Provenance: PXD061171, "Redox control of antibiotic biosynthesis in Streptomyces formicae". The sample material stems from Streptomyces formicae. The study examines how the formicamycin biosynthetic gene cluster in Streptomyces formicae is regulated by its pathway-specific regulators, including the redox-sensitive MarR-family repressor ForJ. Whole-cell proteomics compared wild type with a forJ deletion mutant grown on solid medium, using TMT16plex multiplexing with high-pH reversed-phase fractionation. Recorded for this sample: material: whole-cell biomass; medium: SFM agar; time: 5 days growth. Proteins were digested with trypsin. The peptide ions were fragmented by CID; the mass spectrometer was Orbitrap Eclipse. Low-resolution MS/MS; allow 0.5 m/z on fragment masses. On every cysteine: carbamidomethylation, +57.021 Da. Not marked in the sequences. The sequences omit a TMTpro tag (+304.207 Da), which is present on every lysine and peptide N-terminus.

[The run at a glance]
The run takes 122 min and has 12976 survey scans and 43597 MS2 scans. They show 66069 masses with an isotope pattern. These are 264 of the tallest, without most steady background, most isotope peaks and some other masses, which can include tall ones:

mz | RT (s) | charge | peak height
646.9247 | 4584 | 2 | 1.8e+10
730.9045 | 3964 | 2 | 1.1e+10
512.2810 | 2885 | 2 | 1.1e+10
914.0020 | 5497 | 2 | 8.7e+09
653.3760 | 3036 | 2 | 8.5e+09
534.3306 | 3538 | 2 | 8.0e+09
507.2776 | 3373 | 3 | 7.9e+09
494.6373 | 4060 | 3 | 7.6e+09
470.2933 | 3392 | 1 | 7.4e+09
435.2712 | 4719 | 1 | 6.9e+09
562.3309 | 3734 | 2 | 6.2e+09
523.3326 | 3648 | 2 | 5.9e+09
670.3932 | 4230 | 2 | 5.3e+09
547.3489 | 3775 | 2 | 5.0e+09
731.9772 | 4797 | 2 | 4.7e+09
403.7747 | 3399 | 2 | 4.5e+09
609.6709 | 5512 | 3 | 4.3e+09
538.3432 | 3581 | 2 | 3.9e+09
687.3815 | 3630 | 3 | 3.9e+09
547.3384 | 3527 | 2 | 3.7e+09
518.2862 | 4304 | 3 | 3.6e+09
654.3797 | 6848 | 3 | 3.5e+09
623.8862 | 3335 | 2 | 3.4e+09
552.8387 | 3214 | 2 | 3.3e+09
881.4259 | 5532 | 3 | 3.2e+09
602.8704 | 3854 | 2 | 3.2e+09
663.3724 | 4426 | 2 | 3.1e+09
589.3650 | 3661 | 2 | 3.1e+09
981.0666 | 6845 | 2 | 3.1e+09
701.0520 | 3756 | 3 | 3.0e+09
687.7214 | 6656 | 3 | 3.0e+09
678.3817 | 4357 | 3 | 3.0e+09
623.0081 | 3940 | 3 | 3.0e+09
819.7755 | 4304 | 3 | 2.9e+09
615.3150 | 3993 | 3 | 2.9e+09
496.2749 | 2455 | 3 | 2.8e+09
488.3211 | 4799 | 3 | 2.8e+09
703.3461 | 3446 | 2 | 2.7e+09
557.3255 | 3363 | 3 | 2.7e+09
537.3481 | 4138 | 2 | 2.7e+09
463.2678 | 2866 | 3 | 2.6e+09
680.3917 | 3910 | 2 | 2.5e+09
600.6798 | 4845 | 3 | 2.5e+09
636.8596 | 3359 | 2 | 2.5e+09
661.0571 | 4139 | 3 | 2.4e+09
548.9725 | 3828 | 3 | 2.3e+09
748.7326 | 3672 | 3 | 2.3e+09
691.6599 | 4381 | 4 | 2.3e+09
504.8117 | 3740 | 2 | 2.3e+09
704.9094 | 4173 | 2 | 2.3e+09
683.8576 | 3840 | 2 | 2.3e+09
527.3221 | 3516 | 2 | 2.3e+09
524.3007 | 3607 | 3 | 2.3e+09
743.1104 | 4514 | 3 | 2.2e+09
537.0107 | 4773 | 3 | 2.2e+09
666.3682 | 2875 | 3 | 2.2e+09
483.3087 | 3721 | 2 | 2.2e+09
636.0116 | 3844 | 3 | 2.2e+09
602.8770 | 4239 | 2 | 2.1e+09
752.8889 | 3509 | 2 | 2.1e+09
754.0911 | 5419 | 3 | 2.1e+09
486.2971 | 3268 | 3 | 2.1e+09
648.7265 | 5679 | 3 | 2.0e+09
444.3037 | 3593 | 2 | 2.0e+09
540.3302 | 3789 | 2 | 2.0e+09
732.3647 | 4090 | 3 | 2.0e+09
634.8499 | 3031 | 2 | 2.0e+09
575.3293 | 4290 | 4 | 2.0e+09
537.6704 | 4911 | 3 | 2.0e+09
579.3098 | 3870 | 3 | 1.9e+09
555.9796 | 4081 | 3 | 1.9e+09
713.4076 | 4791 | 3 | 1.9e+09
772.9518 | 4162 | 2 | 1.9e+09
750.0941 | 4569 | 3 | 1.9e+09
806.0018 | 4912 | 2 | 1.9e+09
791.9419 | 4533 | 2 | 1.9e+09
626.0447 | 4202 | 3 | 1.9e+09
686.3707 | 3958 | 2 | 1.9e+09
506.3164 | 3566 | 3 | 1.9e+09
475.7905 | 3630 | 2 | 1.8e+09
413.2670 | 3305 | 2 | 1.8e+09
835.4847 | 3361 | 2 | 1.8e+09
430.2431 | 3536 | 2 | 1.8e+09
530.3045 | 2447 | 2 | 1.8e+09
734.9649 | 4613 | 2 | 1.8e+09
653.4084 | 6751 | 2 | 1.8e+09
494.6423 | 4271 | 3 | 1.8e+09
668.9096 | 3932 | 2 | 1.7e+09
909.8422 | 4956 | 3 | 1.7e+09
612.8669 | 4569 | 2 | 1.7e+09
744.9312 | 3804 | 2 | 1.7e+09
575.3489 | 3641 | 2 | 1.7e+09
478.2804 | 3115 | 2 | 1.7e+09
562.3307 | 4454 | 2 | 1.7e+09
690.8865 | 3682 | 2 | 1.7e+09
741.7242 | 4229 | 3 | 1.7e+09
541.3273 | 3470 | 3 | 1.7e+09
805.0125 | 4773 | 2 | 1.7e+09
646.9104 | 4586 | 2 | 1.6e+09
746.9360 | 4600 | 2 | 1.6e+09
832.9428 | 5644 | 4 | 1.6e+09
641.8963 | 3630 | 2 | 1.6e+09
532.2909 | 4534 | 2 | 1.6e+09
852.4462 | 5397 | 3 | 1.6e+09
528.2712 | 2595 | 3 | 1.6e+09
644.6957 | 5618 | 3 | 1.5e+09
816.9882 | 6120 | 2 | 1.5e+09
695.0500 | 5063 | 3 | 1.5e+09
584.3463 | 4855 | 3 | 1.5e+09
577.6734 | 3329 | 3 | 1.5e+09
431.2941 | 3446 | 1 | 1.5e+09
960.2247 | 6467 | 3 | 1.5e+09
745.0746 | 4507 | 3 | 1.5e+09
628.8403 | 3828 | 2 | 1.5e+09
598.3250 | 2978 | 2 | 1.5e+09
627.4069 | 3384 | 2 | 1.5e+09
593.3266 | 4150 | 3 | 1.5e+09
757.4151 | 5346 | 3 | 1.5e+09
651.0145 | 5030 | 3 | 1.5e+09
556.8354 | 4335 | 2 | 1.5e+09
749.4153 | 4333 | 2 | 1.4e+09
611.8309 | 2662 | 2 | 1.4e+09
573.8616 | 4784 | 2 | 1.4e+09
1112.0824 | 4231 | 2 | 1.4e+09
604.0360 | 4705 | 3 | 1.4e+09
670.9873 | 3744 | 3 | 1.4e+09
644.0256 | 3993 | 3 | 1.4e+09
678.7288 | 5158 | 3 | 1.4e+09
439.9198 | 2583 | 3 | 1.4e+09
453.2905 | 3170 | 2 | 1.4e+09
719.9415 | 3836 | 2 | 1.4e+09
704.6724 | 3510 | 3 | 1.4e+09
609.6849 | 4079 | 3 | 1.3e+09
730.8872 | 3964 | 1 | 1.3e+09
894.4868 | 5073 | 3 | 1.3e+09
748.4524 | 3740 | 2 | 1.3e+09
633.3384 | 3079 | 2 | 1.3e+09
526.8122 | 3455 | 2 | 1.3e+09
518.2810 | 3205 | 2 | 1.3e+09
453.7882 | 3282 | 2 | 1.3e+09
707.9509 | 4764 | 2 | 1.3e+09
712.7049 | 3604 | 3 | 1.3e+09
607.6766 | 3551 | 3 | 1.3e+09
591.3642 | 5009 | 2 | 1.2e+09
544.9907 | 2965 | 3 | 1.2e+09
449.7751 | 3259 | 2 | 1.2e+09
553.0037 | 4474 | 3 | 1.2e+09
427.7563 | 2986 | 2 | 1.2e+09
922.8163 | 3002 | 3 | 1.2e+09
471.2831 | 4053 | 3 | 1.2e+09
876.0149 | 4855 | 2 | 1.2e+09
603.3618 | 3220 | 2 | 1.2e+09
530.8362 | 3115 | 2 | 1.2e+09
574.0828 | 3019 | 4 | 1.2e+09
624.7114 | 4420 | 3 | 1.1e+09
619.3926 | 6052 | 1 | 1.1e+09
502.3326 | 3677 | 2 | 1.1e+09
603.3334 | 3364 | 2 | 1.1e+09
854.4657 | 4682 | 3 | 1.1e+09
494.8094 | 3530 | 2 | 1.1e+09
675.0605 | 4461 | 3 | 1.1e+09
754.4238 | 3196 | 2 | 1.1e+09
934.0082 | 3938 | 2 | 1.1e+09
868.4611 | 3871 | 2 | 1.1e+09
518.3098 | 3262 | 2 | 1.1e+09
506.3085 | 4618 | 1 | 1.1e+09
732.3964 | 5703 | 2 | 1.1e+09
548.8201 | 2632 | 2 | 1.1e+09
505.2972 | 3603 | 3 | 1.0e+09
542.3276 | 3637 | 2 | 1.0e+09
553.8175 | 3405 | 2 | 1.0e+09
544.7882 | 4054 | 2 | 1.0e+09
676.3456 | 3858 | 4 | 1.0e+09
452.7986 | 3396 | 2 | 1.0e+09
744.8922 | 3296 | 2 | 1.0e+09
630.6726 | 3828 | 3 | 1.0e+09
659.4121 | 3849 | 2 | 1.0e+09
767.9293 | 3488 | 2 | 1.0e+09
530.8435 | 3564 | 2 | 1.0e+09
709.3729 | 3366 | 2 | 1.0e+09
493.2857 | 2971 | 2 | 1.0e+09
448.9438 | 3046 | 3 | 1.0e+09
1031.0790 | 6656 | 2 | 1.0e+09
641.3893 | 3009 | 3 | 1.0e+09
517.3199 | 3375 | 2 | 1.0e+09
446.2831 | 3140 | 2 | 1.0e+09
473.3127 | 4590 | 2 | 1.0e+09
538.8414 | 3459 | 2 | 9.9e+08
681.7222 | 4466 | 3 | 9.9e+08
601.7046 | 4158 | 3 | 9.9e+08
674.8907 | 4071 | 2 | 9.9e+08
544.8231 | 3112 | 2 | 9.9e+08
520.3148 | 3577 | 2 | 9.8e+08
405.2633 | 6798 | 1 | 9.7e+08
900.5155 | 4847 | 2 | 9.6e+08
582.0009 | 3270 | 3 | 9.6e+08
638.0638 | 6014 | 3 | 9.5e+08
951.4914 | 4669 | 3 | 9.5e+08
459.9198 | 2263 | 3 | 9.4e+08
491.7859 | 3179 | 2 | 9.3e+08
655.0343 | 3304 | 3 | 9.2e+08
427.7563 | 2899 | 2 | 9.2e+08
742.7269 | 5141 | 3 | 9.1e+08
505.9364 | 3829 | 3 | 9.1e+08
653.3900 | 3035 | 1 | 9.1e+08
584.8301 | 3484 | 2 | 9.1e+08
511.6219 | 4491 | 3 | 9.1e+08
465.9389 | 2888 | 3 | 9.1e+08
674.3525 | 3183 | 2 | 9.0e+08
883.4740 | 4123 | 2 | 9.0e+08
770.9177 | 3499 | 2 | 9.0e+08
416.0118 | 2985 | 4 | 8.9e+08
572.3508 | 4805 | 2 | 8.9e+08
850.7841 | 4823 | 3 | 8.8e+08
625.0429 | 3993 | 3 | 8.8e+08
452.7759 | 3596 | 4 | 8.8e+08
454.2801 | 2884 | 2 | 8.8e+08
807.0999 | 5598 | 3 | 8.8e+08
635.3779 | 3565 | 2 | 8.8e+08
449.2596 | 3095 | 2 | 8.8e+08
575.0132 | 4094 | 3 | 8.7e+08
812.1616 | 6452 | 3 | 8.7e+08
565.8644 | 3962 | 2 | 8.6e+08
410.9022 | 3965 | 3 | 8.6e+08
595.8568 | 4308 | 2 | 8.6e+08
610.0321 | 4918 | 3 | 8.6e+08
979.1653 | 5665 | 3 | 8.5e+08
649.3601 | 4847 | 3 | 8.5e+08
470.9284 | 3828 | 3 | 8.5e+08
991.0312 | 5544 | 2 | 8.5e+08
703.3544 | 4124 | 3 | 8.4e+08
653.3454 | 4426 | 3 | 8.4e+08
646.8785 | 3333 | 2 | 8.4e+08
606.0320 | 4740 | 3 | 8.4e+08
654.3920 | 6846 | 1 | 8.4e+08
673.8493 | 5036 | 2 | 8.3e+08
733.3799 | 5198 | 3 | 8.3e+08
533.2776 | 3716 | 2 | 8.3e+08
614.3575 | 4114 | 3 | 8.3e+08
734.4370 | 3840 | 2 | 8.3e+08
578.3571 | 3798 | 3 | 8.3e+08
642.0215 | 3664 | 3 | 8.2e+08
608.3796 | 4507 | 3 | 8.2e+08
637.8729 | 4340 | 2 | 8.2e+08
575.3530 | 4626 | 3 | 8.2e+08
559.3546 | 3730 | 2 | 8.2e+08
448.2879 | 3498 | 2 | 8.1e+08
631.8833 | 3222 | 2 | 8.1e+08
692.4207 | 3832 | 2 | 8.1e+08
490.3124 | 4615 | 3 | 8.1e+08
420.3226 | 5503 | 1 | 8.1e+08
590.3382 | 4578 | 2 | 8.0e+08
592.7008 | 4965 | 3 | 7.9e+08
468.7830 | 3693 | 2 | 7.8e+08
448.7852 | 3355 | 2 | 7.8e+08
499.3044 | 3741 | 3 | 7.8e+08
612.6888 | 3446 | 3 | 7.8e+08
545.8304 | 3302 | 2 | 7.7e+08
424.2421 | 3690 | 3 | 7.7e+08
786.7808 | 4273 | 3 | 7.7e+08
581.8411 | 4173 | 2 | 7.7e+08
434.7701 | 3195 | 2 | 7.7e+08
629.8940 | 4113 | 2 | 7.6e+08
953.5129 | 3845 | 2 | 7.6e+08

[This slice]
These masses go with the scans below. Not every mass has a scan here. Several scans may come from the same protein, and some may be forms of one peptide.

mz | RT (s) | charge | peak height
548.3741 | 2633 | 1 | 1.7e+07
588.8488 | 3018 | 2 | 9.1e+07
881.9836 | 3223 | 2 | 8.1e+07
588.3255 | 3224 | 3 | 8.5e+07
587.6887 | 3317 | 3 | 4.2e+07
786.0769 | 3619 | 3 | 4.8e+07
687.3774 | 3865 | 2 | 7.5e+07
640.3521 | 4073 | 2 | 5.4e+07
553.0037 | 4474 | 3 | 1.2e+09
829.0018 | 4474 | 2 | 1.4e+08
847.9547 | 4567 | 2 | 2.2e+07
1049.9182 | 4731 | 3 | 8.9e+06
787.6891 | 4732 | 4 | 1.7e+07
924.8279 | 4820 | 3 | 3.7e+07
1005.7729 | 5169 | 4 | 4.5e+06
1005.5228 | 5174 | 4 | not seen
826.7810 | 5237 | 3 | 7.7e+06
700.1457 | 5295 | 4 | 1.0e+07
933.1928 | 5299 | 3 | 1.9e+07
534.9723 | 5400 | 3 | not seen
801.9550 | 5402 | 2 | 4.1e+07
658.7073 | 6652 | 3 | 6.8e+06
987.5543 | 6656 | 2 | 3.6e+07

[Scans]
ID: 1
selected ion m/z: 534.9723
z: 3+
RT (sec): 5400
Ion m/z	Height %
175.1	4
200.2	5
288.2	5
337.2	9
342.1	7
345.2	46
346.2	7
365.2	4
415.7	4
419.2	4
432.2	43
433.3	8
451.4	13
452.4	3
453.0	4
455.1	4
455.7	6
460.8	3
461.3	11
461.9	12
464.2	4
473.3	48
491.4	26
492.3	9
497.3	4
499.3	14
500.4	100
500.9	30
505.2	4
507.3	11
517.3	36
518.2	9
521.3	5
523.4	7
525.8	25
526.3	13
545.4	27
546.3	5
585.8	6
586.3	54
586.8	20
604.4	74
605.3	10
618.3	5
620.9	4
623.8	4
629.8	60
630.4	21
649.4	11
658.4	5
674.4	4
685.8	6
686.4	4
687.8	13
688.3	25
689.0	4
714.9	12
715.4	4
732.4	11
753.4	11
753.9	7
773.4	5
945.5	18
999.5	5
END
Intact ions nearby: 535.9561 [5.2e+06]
Proposed sequence: DALPEDLLSGIR - 0.99
Source protein: Putative two-component system response regulator (KY5_3847, A0A291QBN3)
Peak labels: 175.1 y1, 288.2 y2, 345.2 y3, 432.2 y4, 545.4 y5, 658.4 y6, 773.4 y7, 999.5 y9, 500.4 y9 2+, 491.4 b2, 604.4 b3, 945.5 b6, 586.8 b8 2+, 629.8 b9 2+, 714.9 b11 2+, 620.9 b9-H2O 2+, 649.4 b10-H2O 2+, 473.3 b6 2+ or b2-H2O, 433.3 y4 isotope, 492.3 b2 isotope, 546.3 y5 isotope, 605.3 b3 isotope

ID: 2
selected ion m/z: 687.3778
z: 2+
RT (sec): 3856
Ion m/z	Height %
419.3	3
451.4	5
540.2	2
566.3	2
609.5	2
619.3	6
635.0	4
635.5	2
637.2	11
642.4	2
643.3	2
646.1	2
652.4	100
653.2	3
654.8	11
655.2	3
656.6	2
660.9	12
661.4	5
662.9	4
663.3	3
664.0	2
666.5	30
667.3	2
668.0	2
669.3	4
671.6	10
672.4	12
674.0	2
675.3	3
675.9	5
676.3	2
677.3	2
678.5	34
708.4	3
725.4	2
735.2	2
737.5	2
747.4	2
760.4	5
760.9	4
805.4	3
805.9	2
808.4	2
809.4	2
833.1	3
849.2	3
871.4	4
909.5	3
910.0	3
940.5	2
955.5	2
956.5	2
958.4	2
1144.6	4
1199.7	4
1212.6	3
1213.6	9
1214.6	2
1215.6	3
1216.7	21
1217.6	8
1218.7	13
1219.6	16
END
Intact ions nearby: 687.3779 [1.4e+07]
Proposed sequence: NFAAYSLQR - 0.99
Source protein: Aldo/keto reductase (J4032_29540, A0ABY3WUA4)
Peak labels: 666.5 y5, 955.5 y8, 419.3 b1, 637.2 b3, 708.4 b4, 871.4 b5, 958.4 b6, 1199.7 b8, 619.3 b3-H2O, 678.5 precursor-H2O 2+, 667.3 y5 isotope, 956.5 y8 isotope

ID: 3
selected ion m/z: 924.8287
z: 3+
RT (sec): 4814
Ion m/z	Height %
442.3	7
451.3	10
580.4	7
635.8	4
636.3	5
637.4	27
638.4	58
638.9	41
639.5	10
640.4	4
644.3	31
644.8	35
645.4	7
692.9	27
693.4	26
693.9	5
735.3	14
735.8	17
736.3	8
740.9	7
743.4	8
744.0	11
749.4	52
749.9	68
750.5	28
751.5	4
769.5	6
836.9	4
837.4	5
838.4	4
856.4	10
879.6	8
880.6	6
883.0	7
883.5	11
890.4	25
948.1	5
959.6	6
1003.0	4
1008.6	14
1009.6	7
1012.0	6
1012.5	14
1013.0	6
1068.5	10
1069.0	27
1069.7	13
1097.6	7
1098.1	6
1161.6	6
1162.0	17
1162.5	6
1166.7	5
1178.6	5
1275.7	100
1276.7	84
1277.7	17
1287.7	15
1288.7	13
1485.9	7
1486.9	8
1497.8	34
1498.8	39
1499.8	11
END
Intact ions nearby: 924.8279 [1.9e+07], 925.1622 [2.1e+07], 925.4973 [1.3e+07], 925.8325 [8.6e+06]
Proposed sequence: HPTESPYGNPIPGLEELGEK - 0.99
Source protein: Iron-dependent repressor IdeR/DtxR (KY5_3571, A0A291QA65)
Peak labels: 451.3 y1, 580.4 y2, 637.4 y3, 750.5 y4, 879.6 y5, 1008.6 y6, 1178.6 y8, 1275.7 y9, 638.4 y9 2+, 1485.9 y11, 743.4 y11 2+, 442.3 b1, 640.4 b3, 769.5 b4, 856.4 b5, 1287.7 b9, 644.3 b9 2+, 692.9 b10 2+, 1497.8 b11, 749.4 b11 2+, 883.0 b14 2+, 1012.0 b16 2+, 1069.0 b17 2+, 1097.6 b18 2+, 1162.0 b19 2+, 1009.6 y6 isotope, 1276.7 y9 isotope, 1288.7 b9 isotope, 1486.9 y11 isotope, 1498.8 b11 isotope

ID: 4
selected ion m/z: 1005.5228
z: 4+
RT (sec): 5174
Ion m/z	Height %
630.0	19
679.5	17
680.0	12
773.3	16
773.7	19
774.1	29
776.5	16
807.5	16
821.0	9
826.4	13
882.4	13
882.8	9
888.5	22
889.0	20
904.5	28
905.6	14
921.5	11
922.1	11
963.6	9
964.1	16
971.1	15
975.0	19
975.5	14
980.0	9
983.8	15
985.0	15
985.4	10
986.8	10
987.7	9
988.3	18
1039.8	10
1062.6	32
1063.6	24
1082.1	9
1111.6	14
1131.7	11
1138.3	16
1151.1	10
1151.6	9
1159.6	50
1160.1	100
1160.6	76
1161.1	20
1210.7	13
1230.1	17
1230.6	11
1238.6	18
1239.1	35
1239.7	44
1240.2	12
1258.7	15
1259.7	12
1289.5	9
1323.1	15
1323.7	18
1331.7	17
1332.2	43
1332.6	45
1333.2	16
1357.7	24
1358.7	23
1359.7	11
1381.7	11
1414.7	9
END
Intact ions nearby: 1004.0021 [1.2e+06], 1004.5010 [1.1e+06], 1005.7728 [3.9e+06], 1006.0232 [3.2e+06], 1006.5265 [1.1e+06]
Proposed sequence: EVGWQTGPVVWGTPGTN(+0.98)GQHAYYQLIHQGTK - 0.45; else EVGWQTGPVVWGTPGTNGQHAYYQLIHQ(+0.98)GTK - 0.15; else EVGWQTGPVVWGTPGTNGQHAYYQ(+0.98)LIHQGTK - 0.10; else EVGWQTGPVVWGTPGTNGQ(+0.98)HAYYQLIHQGTK - 0.10
Source protein: Glucose-6-phosphate isomerase (pgi, A0A291Q622), if the peptide is right
Peak labels, taking the likeliest candidate: 1160.1 y18 2+, 1239.1 y20 2+, 1331.7 y21 2+, 776.5 b4, 904.5 b5, 1062.6 b7, 1258.7 b9, 1357.7 b10, 905.6 b5 isotope, 1063.6 b7 isotope, 1259.7 b9 isotope, 1358.7 b10 isotope

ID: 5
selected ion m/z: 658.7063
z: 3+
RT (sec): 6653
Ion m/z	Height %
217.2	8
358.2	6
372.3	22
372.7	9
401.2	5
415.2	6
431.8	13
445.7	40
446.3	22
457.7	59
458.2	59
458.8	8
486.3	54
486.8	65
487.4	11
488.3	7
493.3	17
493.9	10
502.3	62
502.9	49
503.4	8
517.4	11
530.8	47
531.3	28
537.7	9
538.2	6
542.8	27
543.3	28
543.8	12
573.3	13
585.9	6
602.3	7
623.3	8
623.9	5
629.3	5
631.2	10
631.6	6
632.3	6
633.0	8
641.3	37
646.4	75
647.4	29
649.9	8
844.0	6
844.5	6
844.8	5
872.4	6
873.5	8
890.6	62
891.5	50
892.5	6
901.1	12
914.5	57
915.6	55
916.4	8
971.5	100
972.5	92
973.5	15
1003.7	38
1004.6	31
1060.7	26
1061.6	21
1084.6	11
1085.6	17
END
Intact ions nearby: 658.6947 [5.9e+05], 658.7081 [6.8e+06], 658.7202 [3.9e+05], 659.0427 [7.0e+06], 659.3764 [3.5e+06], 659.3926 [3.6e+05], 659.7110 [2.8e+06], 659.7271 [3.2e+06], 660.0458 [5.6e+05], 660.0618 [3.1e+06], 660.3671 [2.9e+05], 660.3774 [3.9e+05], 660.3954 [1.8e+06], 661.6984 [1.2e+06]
Proposed sequence: LVEPFLGPWDDLLR - 0.99
Source protein: Phytoene dehydrogenase-related proteins (KY5_6765, A0A291QK05)
Peak labels: 401.2 y3, 631.2 y5, 914.5 y7, 457.7 y7 2+, 971.5 y8, 486.3 y8 2+, 1084.6 y9, 543.3 y9 2+, 517.4 b2, 646.4 b3, 372.3 b4 2+, 890.6 b5, 1003.7 b6, 1060.7 b7, 530.8 b7 2+, 844.0 b12 2+, 647.4 b3 isotope, 1004.6 b6 isotope, 1061.6 b7 isotope

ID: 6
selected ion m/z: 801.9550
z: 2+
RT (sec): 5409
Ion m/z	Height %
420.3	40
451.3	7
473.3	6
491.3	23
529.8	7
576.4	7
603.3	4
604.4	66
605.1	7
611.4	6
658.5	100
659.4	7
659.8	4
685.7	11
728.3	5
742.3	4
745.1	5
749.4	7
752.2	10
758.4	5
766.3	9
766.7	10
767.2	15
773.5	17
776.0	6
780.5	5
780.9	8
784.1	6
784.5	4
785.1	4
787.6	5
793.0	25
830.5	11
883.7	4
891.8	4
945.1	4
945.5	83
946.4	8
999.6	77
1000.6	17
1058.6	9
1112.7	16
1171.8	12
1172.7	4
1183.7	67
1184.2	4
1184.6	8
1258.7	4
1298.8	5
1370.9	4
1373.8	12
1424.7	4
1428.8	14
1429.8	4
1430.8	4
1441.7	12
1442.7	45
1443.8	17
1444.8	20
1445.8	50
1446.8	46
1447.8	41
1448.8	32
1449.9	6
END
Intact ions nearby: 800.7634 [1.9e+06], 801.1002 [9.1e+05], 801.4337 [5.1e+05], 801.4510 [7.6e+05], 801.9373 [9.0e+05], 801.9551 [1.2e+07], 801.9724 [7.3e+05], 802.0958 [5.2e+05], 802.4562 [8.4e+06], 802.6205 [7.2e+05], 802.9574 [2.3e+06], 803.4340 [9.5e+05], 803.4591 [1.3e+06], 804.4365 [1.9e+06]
Same neutral mass as scan 1, at another charge and at about the same time. Recurring here: scan 1's b2, b3, b6, y6, y7 and y9.
Proposed sequence: DALPEDLLSGIR - 0.99
Source protein: Putative two-component system response regulator (KY5_3847, A0A291QBN3)
Peak labels: 658.5 y6, 773.5 y7, 999.6 y9, 1112.7 y10, 1183.7 y11, 420.3 b1, 491.3 b2, 604.4 b3, 830.5 b5, 945.5 b6, 1058.6 b7, 1171.8 b8, 1258.7 b9, 1428.8 b11, 473.3 b2-H2O, 576.4 a3, 793.0 precursor-H2O 2+, 659.4 y6 isotope, 946.4 b6 isotope, 1000.6 y9 isotope, 1172.7 b8 isotope, 1429.8 b11 isotope

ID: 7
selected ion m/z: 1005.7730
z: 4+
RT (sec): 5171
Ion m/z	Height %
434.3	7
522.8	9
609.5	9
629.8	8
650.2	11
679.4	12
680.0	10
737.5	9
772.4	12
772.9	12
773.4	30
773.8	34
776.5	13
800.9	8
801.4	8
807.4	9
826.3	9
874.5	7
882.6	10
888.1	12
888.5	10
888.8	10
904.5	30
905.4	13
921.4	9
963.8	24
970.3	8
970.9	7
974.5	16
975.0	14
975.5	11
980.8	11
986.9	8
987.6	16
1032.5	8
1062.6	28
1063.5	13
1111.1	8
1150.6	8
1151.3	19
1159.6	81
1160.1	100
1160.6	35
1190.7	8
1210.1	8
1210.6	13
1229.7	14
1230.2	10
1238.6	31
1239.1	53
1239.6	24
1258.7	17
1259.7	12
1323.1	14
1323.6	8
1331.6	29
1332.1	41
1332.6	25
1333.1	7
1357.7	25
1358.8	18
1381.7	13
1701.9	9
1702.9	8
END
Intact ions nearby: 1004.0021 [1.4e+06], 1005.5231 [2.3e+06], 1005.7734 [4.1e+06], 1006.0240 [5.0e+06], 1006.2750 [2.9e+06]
Proposed sequence: EVGWQTGPVVWGTPGTN(+0.98)GQHAYYQLIHQGTK via the M+1 peak - 0.65; else EVGWQTGPVVWGTPGTNGQHAYYQ(+0.98)LIHQGTK via the M+1 peak - 0.20
Source protein: Glucose-6-phosphate isomerase (pgi, A0A291Q622)
Peak labels, taking the likeliest candidate: 609.5 y3, 737.5 y4, 874.5 y5, 974.5 y14 2+, 1032.5 y15 2+, 1111.1 y17 2+, 773.8 y18 3+, 1210.1 y19 2+, 807.4 y19 3+, 1239.1 y20 2+, 826.3 y20 3+, 1332.1 y21 2+, 888.5 y21 3+, 921.4 y22 3+, 986.9 y24 3+, 776.5 b4, 904.5 b5, 1062.6 b7, 1258.7 b9, 629.8 b9 2+, 1357.7 b10, 679.4 b10 2+, 772.4 b11 2+, 800.9 b12 2+, 1701.9 b13, 1229.7 y20-H2O 2+, 970.3 b16-H2O 2+, 987.6 y6 or b6-H2O, 1159.6 b8 or y18 2+, 905.4 b5 isotope, 1063.5 b7 isotope, 1259.7 b9 isotope, 1358.8 b10 isotope, 1702.9 b13 isotope

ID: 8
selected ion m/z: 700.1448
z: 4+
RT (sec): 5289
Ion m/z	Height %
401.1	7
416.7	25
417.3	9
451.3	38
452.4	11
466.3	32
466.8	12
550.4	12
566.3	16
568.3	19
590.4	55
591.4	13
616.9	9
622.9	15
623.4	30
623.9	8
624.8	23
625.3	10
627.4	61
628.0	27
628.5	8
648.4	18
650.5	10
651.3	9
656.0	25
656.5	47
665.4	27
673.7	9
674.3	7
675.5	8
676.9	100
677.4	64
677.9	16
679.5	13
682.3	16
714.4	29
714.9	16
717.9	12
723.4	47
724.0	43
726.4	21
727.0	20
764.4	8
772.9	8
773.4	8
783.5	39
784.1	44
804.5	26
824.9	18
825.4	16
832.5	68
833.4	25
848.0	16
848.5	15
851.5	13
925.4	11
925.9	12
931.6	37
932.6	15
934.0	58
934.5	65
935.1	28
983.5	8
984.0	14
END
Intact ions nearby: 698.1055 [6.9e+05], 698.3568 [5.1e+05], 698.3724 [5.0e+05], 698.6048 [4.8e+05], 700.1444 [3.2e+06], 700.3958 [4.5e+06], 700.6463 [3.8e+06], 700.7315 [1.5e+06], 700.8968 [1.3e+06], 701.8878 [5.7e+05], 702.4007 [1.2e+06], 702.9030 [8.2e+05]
Proposed sequence: DAVIEVDGENVVPAVHAVLDK - 0.99
Source protein: Glucose-6-phosphate isomerase (pgi, A0A291Q622)
Peak labels: 451.3 y1, 566.3 y2, 679.5 y3, 627.4 y9 2+, 676.9 y10 2+, 726.4 y11 2+, 783.5 y12 2+, 934.0 y15 2+, 623.4 y15 3+, 983.5 y16 2+, 590.4 b3, 832.5 b5, 931.6 b6, 723.4 b11 2+, 772.9 b12 2+, 675.5 a4, 848.0 y13 2+ or b14-H2O 2+, 452.4 y1 isotope, 591.4 b3 isotope, 833.4 b5 isotope, 932.6 b6 isotope

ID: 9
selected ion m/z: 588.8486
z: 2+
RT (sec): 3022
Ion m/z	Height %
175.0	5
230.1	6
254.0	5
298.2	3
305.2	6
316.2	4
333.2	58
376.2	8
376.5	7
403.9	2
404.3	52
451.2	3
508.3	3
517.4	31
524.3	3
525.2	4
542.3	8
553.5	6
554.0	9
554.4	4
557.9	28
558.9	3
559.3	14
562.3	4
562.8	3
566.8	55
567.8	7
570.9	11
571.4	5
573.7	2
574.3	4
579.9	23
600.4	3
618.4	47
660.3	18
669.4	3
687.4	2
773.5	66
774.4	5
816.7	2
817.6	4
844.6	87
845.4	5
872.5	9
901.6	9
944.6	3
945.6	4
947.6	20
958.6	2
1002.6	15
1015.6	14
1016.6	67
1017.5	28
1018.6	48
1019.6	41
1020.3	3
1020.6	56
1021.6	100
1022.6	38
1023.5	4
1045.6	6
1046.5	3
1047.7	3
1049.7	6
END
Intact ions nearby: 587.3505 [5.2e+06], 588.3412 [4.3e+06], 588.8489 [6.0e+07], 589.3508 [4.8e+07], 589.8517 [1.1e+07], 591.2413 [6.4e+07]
Proposed sequence: VITPEGTR - 0.99
Source protein: allantoinase (KY5_6613, A0A291QIU8)
Peak labels: 175.0 y1, 333.2 y3, 559.3 y5, 660.3 y6, 773.5 y7, 404.3 b1, 517.4 b2, 618.4 b3, 844.6 b5, 901.6 b6, 1002.6 b7, 316.2 y3-NH3, 542.3 y5-NH3, 600.4 b3-H2O, 376.2 a1, 687.4 a4, 579.9 precursor-H2O 2+, 774.4 y7 isotope, 845.4 b5 isotope

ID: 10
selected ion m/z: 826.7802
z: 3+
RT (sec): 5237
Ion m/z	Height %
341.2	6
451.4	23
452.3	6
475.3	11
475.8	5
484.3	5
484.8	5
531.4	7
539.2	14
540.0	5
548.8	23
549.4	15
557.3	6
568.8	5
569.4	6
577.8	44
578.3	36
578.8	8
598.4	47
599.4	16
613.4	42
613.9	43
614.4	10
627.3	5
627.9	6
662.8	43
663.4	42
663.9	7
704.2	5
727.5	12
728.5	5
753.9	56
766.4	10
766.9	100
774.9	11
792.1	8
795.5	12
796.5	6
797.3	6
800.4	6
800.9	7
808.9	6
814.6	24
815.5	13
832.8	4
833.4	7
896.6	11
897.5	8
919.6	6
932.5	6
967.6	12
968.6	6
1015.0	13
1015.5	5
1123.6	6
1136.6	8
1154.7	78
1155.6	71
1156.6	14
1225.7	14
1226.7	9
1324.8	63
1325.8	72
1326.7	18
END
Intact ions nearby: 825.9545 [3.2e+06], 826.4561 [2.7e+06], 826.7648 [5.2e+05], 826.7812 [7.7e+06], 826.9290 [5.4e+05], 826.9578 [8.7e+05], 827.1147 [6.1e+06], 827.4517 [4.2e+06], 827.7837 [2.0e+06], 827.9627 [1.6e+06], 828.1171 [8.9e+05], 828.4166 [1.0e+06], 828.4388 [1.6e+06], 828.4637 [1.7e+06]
Proposed sequence: YLTLTAEEVPDGASEFK - 0.99
Source protein: allantoinase (KY5_6613, A0A291QIU8)
Peak labels: 451.4 y1, 598.4 y2, 727.5 y3, 814.6 y4, 1154.7 y8, 577.8 y8 2+, 627.3 y9 2+, 792.1 y12 2+, 795.5 b4, 896.6 b5, 967.6 b6, 548.8 b7 2+, 1225.7 b8, 613.4 b8 2+, 1324.8 b9, 662.8 b9 2+, 1015.0 b16 2+, 568.8 y8-H2O 2+, 452.3 y1 isotope, 599.4 y2 isotope, 728.5 y3 isotope, 815.5 y4 isotope, 897.5 b5 isotope, 968.6 b6 isotope, 1155.6 y8 isotope, 1226.7 b8 isotope

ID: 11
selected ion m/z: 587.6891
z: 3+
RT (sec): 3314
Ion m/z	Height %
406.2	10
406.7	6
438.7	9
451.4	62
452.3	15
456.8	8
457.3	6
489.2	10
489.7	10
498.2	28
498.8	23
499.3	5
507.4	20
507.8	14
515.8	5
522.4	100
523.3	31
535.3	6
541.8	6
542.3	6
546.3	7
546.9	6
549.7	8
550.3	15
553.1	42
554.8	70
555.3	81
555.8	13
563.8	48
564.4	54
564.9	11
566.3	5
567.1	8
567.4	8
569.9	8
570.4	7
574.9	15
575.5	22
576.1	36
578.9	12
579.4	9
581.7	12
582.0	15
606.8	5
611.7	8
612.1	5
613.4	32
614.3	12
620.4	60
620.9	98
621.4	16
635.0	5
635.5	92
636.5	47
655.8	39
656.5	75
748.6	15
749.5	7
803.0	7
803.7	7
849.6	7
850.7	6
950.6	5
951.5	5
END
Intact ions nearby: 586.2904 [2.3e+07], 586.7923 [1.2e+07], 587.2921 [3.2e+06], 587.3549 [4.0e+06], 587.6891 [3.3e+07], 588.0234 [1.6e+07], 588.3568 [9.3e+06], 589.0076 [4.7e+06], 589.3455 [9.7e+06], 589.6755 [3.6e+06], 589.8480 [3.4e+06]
Proposed sequence: GNHPTTTILAK - 0.99
Source protein: Glucose-6-phosphate isomerase (pgi, A0A291Q622)
Peak labels: 451.4 y1, 522.4 y2, 635.5 y3, 748.6 y4, 849.6 y5, 950.6 y6, 574.9 y8 2+, 613.4 b3, 406.2 b5 2+, 456.8 b6 2+, 507.4 b7 2+, 563.8 b8 2+, 620.4 b9 2+, 655.8 b10 2+, 498.2 b7-H2O 2+, 582.0 precursor-H2O 3+, 452.3 y1 isotope, 523.3 y2 isotope, 614.3 b3 isotope, 636.5 y3 isotope, 749.5 y4 isotope

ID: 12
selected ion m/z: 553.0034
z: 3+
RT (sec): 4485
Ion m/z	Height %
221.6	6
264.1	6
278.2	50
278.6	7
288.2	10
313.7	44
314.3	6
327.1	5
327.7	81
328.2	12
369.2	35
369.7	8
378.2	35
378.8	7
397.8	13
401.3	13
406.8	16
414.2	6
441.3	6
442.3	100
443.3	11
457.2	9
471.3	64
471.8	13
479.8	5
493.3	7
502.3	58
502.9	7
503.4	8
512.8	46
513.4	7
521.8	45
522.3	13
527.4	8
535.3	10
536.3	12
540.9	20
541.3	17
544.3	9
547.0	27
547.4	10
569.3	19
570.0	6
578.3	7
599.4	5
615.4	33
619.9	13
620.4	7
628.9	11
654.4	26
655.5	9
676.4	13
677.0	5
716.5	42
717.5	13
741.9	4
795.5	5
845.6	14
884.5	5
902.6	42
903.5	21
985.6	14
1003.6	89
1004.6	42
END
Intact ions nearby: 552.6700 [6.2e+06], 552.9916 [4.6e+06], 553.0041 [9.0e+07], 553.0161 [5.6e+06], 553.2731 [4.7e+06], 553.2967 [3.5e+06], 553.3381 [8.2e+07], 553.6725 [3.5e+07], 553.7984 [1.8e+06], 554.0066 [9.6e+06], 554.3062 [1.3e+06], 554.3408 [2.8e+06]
Proposed sequence: HLVTGETLTLLR - 0.99
Source protein: Glucose-6-phosphate isomerase (pgi, A0A291Q622)
Peak labels: 288.2 y2, 401.3 y3, 615.4 y5, 716.5 y6, 845.6 y7, 902.6 y8, 1003.6 y9, 442.3 b1, 221.6 b1 2+, 278.2 b2 2+, 654.4 b3, 327.7 b3 2+, 378.2 b4 2+, 406.8 b5 2+, 471.3 b6 2+, 521.8 b7 2+, 578.3 b8 2+, 628.9 b9 2+, 741.9 b11 2+, 884.5 y8-H2O, 985.6 y9-H2O, 493.3 y9-H2O 2+, 599.4 y11-H2O 2+, 512.8 b7-H2O 2+, 569.3 b8-H2O 2+, 619.9 b9-H2O 2+, 676.4 b10-H2O 2+, 527.4 a2, 502.3 y4 or y9 2+, 547.0 precursor-H2O 3+, 443.3 b1 isotope, 655.5 b3 isotope, 717.5 y6 isotope, 903.5 y8 isotope, 1004.6 y9 isotope

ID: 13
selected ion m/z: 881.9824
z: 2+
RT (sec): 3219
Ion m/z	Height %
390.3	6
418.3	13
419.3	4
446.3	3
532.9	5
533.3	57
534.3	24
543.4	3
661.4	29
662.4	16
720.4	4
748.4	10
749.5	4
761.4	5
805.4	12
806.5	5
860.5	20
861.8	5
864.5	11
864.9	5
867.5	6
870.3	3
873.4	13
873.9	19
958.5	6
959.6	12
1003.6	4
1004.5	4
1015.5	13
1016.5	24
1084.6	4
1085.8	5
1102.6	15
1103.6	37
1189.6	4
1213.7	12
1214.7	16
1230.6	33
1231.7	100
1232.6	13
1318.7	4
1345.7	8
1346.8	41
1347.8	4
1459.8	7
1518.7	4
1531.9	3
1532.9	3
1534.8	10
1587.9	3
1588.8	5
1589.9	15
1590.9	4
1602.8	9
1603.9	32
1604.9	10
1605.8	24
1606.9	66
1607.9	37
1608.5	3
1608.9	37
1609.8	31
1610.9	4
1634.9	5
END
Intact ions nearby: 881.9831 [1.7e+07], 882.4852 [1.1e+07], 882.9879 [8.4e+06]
Proposed sequence: LDQSGPTVSQTVAR - 0.99
Source protein: Iron-dependent repressor IdeR/DtxR (KY5_3571, A0A291QA65)
Peak labels: 446.3 y4, 958.5 y9, 1015.5 y10, 1230.6 y12, 1345.7 y13, 418.3 b1, 533.3 b2, 748.4 b4, 805.4 b5, 1003.6 b7, 1189.6 b9, 1588.8 b13, 1213.7 y12-NH3, 390.3 a1, 720.4 a4, 661.4 y6 or b3, 1102.6 y11 or b8, 873.9 precursor-NH3 2+, 419.3 b1 isotope, 534.3 b2 isotope, 749.5 b4 isotope, 806.5 b5 isotope

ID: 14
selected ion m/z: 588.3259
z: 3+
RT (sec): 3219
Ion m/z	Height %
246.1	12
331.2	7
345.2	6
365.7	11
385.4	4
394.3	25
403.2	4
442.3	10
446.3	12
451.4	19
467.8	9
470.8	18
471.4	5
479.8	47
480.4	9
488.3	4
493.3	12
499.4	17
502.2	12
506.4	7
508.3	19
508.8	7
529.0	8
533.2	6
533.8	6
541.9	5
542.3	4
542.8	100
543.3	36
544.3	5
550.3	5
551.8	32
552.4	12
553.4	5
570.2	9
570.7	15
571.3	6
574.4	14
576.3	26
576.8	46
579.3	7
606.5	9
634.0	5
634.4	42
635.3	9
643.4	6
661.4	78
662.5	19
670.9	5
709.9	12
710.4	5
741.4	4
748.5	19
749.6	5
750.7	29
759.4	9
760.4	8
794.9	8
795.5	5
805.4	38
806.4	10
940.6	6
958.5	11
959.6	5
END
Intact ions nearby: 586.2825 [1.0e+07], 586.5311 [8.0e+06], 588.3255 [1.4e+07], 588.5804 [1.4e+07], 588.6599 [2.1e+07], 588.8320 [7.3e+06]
The same neutral mass as scan 13, in a different charge state and at about the same time. The peaks in common include scan 13's b2, b4, b5, y4 and y9.
Proposed sequence: LDQSGPTVSQTVAR - 0.99
Source protein: Iron-dependent repressor IdeR/DtxR (KY5_3571, A0A291QA65)
Peak labels: 246.1 y2, 345.2 y3, 446.3 y4, 574.4 y5, 958.5 y9, 479.8 y9 2+, 508.3 y10 2+, 533.2 b2, 748.5 b4, 805.4 b5, 502.2 b7 2+, 709.9 b11 2+, 759.4 b12 2+, 794.9 b13 2+, 470.8 y9-H2O 2+, 499.4 y10-H2O 2+, 493.3 b7-H2O 2+, 750.7 b12-H2O 2+, 542.8 b8-H2O 2+ or y11-H2O 2+, 551.8 y11 2+ or b8 2+, 661.4 y6 or b3, 749.6 b4 isotope, 806.4 b5 isotope, 959.6 y9 isotope

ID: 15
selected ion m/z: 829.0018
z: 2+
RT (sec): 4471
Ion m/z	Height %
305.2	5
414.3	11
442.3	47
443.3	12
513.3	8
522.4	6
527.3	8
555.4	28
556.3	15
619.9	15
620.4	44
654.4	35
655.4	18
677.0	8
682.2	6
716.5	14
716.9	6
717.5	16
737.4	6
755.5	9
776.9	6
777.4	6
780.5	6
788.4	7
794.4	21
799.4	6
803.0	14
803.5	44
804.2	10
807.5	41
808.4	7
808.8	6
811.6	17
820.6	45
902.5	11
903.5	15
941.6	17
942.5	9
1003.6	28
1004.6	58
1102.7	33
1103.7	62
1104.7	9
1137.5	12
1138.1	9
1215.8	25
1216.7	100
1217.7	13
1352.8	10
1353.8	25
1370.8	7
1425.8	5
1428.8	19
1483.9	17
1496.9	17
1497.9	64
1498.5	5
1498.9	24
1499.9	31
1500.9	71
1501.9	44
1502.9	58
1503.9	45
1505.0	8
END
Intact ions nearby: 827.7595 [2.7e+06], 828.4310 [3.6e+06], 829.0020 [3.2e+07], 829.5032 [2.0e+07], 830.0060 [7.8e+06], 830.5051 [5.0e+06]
The same neutral mass as scan 12, at another charge and at about the same time. Shared peaks include scan 12's b1, b3, y6, y8 and y9.
Proposed sequence: HLVTGETLTLLR - 0.90
Source protein: Glucose-6-phosphate isomerase (pgi, A0A291Q622)
Peak labels: 716.5 y6, 902.5 y8, 1003.6 y9, 1102.7 y10, 1215.8 y11, 442.3 b1, 555.4 b2, 654.4 b3, 755.5 b4, 941.6 b6, 737.4 b4-H2O, 794.4 b5-H2O, 414.3 a1, 527.3 a2, 443.3 b1 isotope, 655.4 b3 isotope, 942.5 b6 isotope

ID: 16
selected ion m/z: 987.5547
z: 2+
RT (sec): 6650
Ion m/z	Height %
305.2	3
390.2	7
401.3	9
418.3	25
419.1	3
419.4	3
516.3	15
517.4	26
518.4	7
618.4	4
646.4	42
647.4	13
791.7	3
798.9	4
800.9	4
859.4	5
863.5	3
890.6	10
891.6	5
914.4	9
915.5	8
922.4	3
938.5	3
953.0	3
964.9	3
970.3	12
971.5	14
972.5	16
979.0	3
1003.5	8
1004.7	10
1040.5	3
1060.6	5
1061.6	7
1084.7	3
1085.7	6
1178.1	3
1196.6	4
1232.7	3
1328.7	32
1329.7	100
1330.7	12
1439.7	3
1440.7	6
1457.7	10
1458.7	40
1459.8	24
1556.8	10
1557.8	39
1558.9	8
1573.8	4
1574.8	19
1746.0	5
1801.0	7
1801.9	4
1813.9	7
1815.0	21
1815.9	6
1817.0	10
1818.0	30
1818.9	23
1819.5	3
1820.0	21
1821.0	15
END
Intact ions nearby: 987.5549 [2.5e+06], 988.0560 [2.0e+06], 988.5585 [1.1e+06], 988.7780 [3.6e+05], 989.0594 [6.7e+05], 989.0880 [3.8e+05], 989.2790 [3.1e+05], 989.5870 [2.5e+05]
Same neutral mass as scan 5, at another charge and at about the same time. Shared peaks include that scan's b2, b3, b5, b6, b7, y3, y7 and y8.
Proposed sequence: LVEPFLGPWDDLLR - 0.99
Source protein: Phytoene dehydrogenase-related proteins (KY5_6765, A0A291QK05)
Peak labels: 401.3 y3, 516.3 y4, 914.4 y7, 971.5 y8, 1328.7 y11, 1457.7 y12, 1556.8 y13, 418.3 b1, 517.4 b2, 646.4 b3, 890.6 b5, 1003.5 b6, 1060.6 b7, 1458.7 b10, 1573.8 b11, 1439.7 y12-H2O, 390.2 a1, 618.4 a3, 518.4 b2 isotope, 647.4 b3 isotope, 891.6 b5 isotope, 1459.8 b10 isotope

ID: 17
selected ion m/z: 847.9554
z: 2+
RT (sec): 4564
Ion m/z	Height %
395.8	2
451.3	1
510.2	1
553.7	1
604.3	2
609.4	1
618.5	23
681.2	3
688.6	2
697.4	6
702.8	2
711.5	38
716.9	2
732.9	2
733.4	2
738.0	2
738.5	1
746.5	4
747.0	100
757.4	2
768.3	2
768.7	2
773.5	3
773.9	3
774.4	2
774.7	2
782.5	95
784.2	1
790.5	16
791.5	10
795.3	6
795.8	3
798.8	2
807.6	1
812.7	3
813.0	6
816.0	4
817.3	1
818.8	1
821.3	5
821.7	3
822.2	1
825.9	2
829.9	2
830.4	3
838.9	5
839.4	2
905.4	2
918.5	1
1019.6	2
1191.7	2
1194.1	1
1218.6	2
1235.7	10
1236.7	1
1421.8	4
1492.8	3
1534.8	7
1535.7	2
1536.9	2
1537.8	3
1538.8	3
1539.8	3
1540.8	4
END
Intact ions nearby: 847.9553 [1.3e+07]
Proposed sequence: TRLDQTSEWAAL - 0.99
Source protein: Glucose-6-phosphate isomerase (pgi, A0A291Q622)
Peak labels: 905.4 y8, 790.5 b4, 1019.6 b6, 1235.7 b8, 618.5 b8 2+, 1421.8 b9, 711.5 b9 2+, 1492.8 b10, 747.0 b10 2+, 782.5 b11 2+, 773.5 b4-NH3, 838.9 precursor-H2O 2+, 791.5 b4 isotope, 1236.7 b8 isotope

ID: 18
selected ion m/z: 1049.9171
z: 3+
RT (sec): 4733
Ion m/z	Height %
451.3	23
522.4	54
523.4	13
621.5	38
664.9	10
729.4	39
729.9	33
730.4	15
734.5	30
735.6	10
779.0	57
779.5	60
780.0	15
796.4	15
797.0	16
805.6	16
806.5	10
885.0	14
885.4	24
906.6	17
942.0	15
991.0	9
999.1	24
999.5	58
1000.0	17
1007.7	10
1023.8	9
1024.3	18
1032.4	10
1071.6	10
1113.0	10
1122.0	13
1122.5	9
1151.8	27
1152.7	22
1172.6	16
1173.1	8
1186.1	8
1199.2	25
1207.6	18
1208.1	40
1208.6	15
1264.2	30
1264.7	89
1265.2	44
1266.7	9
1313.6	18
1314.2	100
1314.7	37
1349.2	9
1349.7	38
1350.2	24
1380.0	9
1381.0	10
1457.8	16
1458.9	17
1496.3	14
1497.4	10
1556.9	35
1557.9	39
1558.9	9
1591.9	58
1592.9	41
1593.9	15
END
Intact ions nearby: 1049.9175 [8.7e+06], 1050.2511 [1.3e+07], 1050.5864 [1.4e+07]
Proposed sequence: RVEPALTEGAEVPDLDGSTTALVAK - 0.99
Source protein: Glucose-6-phosphate isomerase (pgi, A0A291Q622)
Peak labels: 451.3 y1, 522.4 y2, 621.5 y3, 734.5 y4, 805.6 y5, 906.6 y6, 1007.7 y7, 1151.8 y9, 1266.7 y10, 1591.9 y13, 796.4 y13 2+, 664.9 b10 2+, 1457.8 b11, 729.4 b11 2+, 1556.9 b12, 779.0 b12 2+, 885.4 b14 2+, 999.1 b16 2+, 1122.0 b19 2+, 1207.6 b21 2+, 1264.2 b22 2+, 1314.2 b23 2+, 1349.7 b24 2+, 523.4 y2 isotope, 735.6 y4 isotope, 806.5 y5 isotope, 1152.7 y9 isotope, 1458.9 b11 isotope, 1557.9 b12 isotope, 1592.9 y13 isotope

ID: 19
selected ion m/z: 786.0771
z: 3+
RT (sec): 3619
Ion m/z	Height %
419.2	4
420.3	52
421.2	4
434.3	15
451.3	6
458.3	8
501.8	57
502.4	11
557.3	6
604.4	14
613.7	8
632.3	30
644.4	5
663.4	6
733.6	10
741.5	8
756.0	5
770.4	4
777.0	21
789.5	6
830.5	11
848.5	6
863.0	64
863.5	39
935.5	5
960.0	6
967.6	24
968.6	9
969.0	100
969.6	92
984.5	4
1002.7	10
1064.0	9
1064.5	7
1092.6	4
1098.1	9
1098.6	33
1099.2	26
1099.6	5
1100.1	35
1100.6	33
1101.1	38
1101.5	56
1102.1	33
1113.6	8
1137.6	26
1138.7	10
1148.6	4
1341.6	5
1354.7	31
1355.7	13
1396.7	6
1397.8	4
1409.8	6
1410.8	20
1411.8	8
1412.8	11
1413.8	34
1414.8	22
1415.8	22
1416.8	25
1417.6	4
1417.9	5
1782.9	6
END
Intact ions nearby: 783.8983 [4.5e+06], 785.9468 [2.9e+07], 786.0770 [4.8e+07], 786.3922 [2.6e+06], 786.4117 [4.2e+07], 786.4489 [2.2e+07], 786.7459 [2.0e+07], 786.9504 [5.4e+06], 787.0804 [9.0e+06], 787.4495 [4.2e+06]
Proposed sequence: DPDGGWSGYDGRPAAVK - 0.90
Source protein: Aldo/keto reductase (J4032_29540, A0ABY3WUA4)
Peak labels: 451.3 y1, 789.5 y5, 1002.7 y7, 501.8 y7 2+, 863.0 y14 2+, 969.0 y16 2+, 420.3 b1, 632.3 b3, 1354.7 b10, 434.3 y1-NH3, 984.5 y7-H2O, 960.0 y16-H2O 2+, 604.4 a3 or y3-NH3, 421.2 b1 isotope, 1355.7 b10 isotope

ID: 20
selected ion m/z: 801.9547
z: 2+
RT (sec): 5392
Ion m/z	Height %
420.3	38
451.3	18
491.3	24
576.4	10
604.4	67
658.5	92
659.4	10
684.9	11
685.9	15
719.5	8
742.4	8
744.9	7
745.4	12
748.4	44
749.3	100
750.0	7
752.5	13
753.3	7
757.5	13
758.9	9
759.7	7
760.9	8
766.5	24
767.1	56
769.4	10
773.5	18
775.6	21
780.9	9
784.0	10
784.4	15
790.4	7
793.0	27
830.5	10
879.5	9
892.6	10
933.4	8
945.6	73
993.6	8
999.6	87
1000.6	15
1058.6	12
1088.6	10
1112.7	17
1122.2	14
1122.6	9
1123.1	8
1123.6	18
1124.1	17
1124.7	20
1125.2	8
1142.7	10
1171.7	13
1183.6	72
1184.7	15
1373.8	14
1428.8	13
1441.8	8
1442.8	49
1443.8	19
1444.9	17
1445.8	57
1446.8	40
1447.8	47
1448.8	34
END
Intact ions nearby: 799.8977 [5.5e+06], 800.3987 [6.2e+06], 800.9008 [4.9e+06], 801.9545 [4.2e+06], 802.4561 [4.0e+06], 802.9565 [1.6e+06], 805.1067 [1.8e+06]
Same neutral mass as scan 1, in a different charge state and at about the same time. The peaks in common include that scan's b2, b3, b6, y6, y7 and y9.
Proposed sequence: DALPEDLLSGIR - 0.99
Source protein: Putative two-component system response regulator (KY5_3847, A0A291QBN3)
Peak labels: 658.5 y6, 773.5 y7, 999.6 y9, 1112.7 y10, 1183.6 y11, 420.3 b1, 491.3 b2, 604.4 b3, 830.5 b5, 945.6 b6, 1058.6 b7, 1171.7 b8, 1428.8 b11, 576.4 a3, 793.0 precursor-H2O 2+, 659.4 y6 isotope, 1000.6 y9 isotope, 1184.7 y11 isotope

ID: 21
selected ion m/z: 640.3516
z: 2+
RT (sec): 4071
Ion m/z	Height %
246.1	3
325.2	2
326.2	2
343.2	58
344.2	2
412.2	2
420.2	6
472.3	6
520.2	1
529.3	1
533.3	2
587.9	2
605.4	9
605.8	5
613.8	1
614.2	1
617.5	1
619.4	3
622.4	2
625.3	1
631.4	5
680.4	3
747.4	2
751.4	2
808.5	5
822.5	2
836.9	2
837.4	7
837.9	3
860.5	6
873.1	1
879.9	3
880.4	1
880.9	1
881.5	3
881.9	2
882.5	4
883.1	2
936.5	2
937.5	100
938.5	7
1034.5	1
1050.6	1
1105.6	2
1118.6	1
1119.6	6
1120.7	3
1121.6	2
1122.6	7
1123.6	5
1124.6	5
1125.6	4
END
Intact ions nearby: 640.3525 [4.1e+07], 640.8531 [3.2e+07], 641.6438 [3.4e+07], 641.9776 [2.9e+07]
Proposed sequence: DLFAADPAR - 0.99
Source protein: Glucose-6-phosphate isomerase (pgi, A0A291Q622)
Peak labels: 246.1 y2, 343.2 y3, 860.5 y8, 420.2 b1, 533.3 b2, 680.4 b3, 751.4 b4, 822.5 b5, 937.5 b6, 1105.6 b8, 326.2 y3-NH3, 631.4 precursor-H2O 2+, 938.5 b6 isotope

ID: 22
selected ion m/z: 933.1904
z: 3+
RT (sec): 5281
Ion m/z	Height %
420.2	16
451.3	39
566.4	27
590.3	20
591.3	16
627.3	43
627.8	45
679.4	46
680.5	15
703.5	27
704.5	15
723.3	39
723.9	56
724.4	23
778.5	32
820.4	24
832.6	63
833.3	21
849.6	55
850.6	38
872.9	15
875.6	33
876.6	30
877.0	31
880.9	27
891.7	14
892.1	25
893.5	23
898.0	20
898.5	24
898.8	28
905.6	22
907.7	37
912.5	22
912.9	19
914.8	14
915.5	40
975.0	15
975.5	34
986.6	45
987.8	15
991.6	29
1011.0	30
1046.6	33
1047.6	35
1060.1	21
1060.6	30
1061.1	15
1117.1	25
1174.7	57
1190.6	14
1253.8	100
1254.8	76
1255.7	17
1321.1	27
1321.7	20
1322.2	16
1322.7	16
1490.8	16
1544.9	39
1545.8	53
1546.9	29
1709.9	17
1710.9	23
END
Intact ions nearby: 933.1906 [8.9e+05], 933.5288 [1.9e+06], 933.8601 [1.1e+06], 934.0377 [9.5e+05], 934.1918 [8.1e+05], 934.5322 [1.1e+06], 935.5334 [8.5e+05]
The same neutral mass as scan 8, at another charge and at about the same time. Recurring here: scan 8's b3, b5, b11 2+, y1, y2, y3 and y9 2+.
Proposed sequence: DAVIEVDGENVVPAVHAVLDK - 0.99
Source protein: Glucose-6-phosphate isomerase (pgi, A0A291Q622)
Peak labels: 451.3 y1, 566.4 y2, 679.4 y3, 778.5 y4, 849.6 y5, 986.6 y6, 1253.8 y9, 627.3 y9 2+, 420.2 b1, 590.3 b3, 703.5 b4, 832.6 b5, 1046.6 b7, 723.9 b11 2+, 1544.9 b12, 975.0 b16 2+, 1011.0 b17 2+, 1060.1 b18 2+, 1117.1 b19 2+, 680.5 y3 isotope, 704.5 b4 isotope, 850.6 y5 isotope, 987.8 y6 isotope, 1254.8 y9 isotope

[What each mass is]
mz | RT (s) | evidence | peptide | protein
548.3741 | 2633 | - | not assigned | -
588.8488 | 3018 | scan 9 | VITPEGTR | allantoinase (A0A291QIU8)
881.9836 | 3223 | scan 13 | LDQSGPTVSQTVAR | Iron-dependent repressor IdeR/DtxR (A0A291QA65)
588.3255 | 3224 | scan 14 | LDQSGPTVSQTVAR | Iron-dependent repressor IdeR/DtxR (A0A291QA65)
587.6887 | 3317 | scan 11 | GNHPTTTILAK | pgi
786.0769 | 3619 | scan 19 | DPDGGWSGYDGRPAAVK | Aldo/keto reductase (A0ABY3WUA4)
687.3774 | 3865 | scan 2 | NFAAYSLQR | Aldo/keto reductase (A0ABY3WUA4)
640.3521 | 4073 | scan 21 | DLFAADPAR | pgi
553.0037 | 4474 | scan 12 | HLVTGETLTLLR | pgi
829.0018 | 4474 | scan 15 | HLVTGETLTLLR | pgi
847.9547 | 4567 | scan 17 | TRLDQTSEWAAL | pgi
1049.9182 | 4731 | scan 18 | RVEPALTEGAEVPDLDGSTTALVAK | pgi
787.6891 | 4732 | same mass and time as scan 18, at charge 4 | RVEPALTEGAEVPDLDGSTTALVAK | pgi
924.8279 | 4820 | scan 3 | HPTESPYGNPIPGLEELGEK | Iron-dependent repressor IdeR/DtxR (A0A291QA65)
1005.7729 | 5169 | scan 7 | EVGWQTGPVVWGTPGTN(+0.98)GQHAYYQLIHQGTK via the M+1 peak (uncertain) | pgi
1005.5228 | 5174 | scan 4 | EVGWQTGPVVWGTPGTN(+0.98)GQHAYYQLIHQGTK (only a guess) | pgi, if the peptide is right
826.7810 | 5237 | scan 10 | YLTLTAEEVPDGASEFK | allantoinase (A0A291QIU8)
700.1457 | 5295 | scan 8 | DAVIEVDGENVVPAVHAVLDK | pgi
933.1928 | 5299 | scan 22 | DAVIEVDGENVVPAVHAVLDK | pgi
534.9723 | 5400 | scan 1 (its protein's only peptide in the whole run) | DALPEDLLSGIR | Putative two-component system response regulator (A0A291QBN3) (rests on one peptide)
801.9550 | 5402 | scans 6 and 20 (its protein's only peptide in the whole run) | DALPEDLLSGIR | Putative two-component system response regulator (A0A291QBN3) (rests on one peptide)
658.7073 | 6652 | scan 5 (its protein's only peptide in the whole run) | LVEPFLGPWDDLLR | Phytoene dehydrogenase-related proteins (A0A291QK05) (rests on one peptide)
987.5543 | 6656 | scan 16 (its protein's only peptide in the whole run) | LVEPFLGPWDDLLR | Phytoene dehydrogenase-related proteins (A0A291QK05) (rests on one peptide)

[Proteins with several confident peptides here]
- Scans 2 and 19: 2 peptides of Aldo/keto reductase (J4032_29540, A0ABY3WUA4). These scans cover residues 99-124 of its 343 residues.
- Scans 3, 13 and 14: 2 peptides of Iron-dependent repressor IdeR/DtxR (KY5_3571, A0A291QA65). These scans cover residues 34-47 and 122-141 of its 230 residues.
- Scans 7, 8, 11, 12, 15, 17, 18, 21 and 22: 7 peptides of Glucose-6-phosphate isomerase (pgi, A0A291Q622). These scans cover residues 7-18, 32-40, 58-69, 108-128, 371-401, 465-475 and 519-543 of its 550 residues. Scan 4 may belong here too.
- Scans 9 and 10: 2 peptides of allantoinase (KY5_6613, A0A291QIU8). These scans cover residues 17-24 and 270-286 of its 449 residues.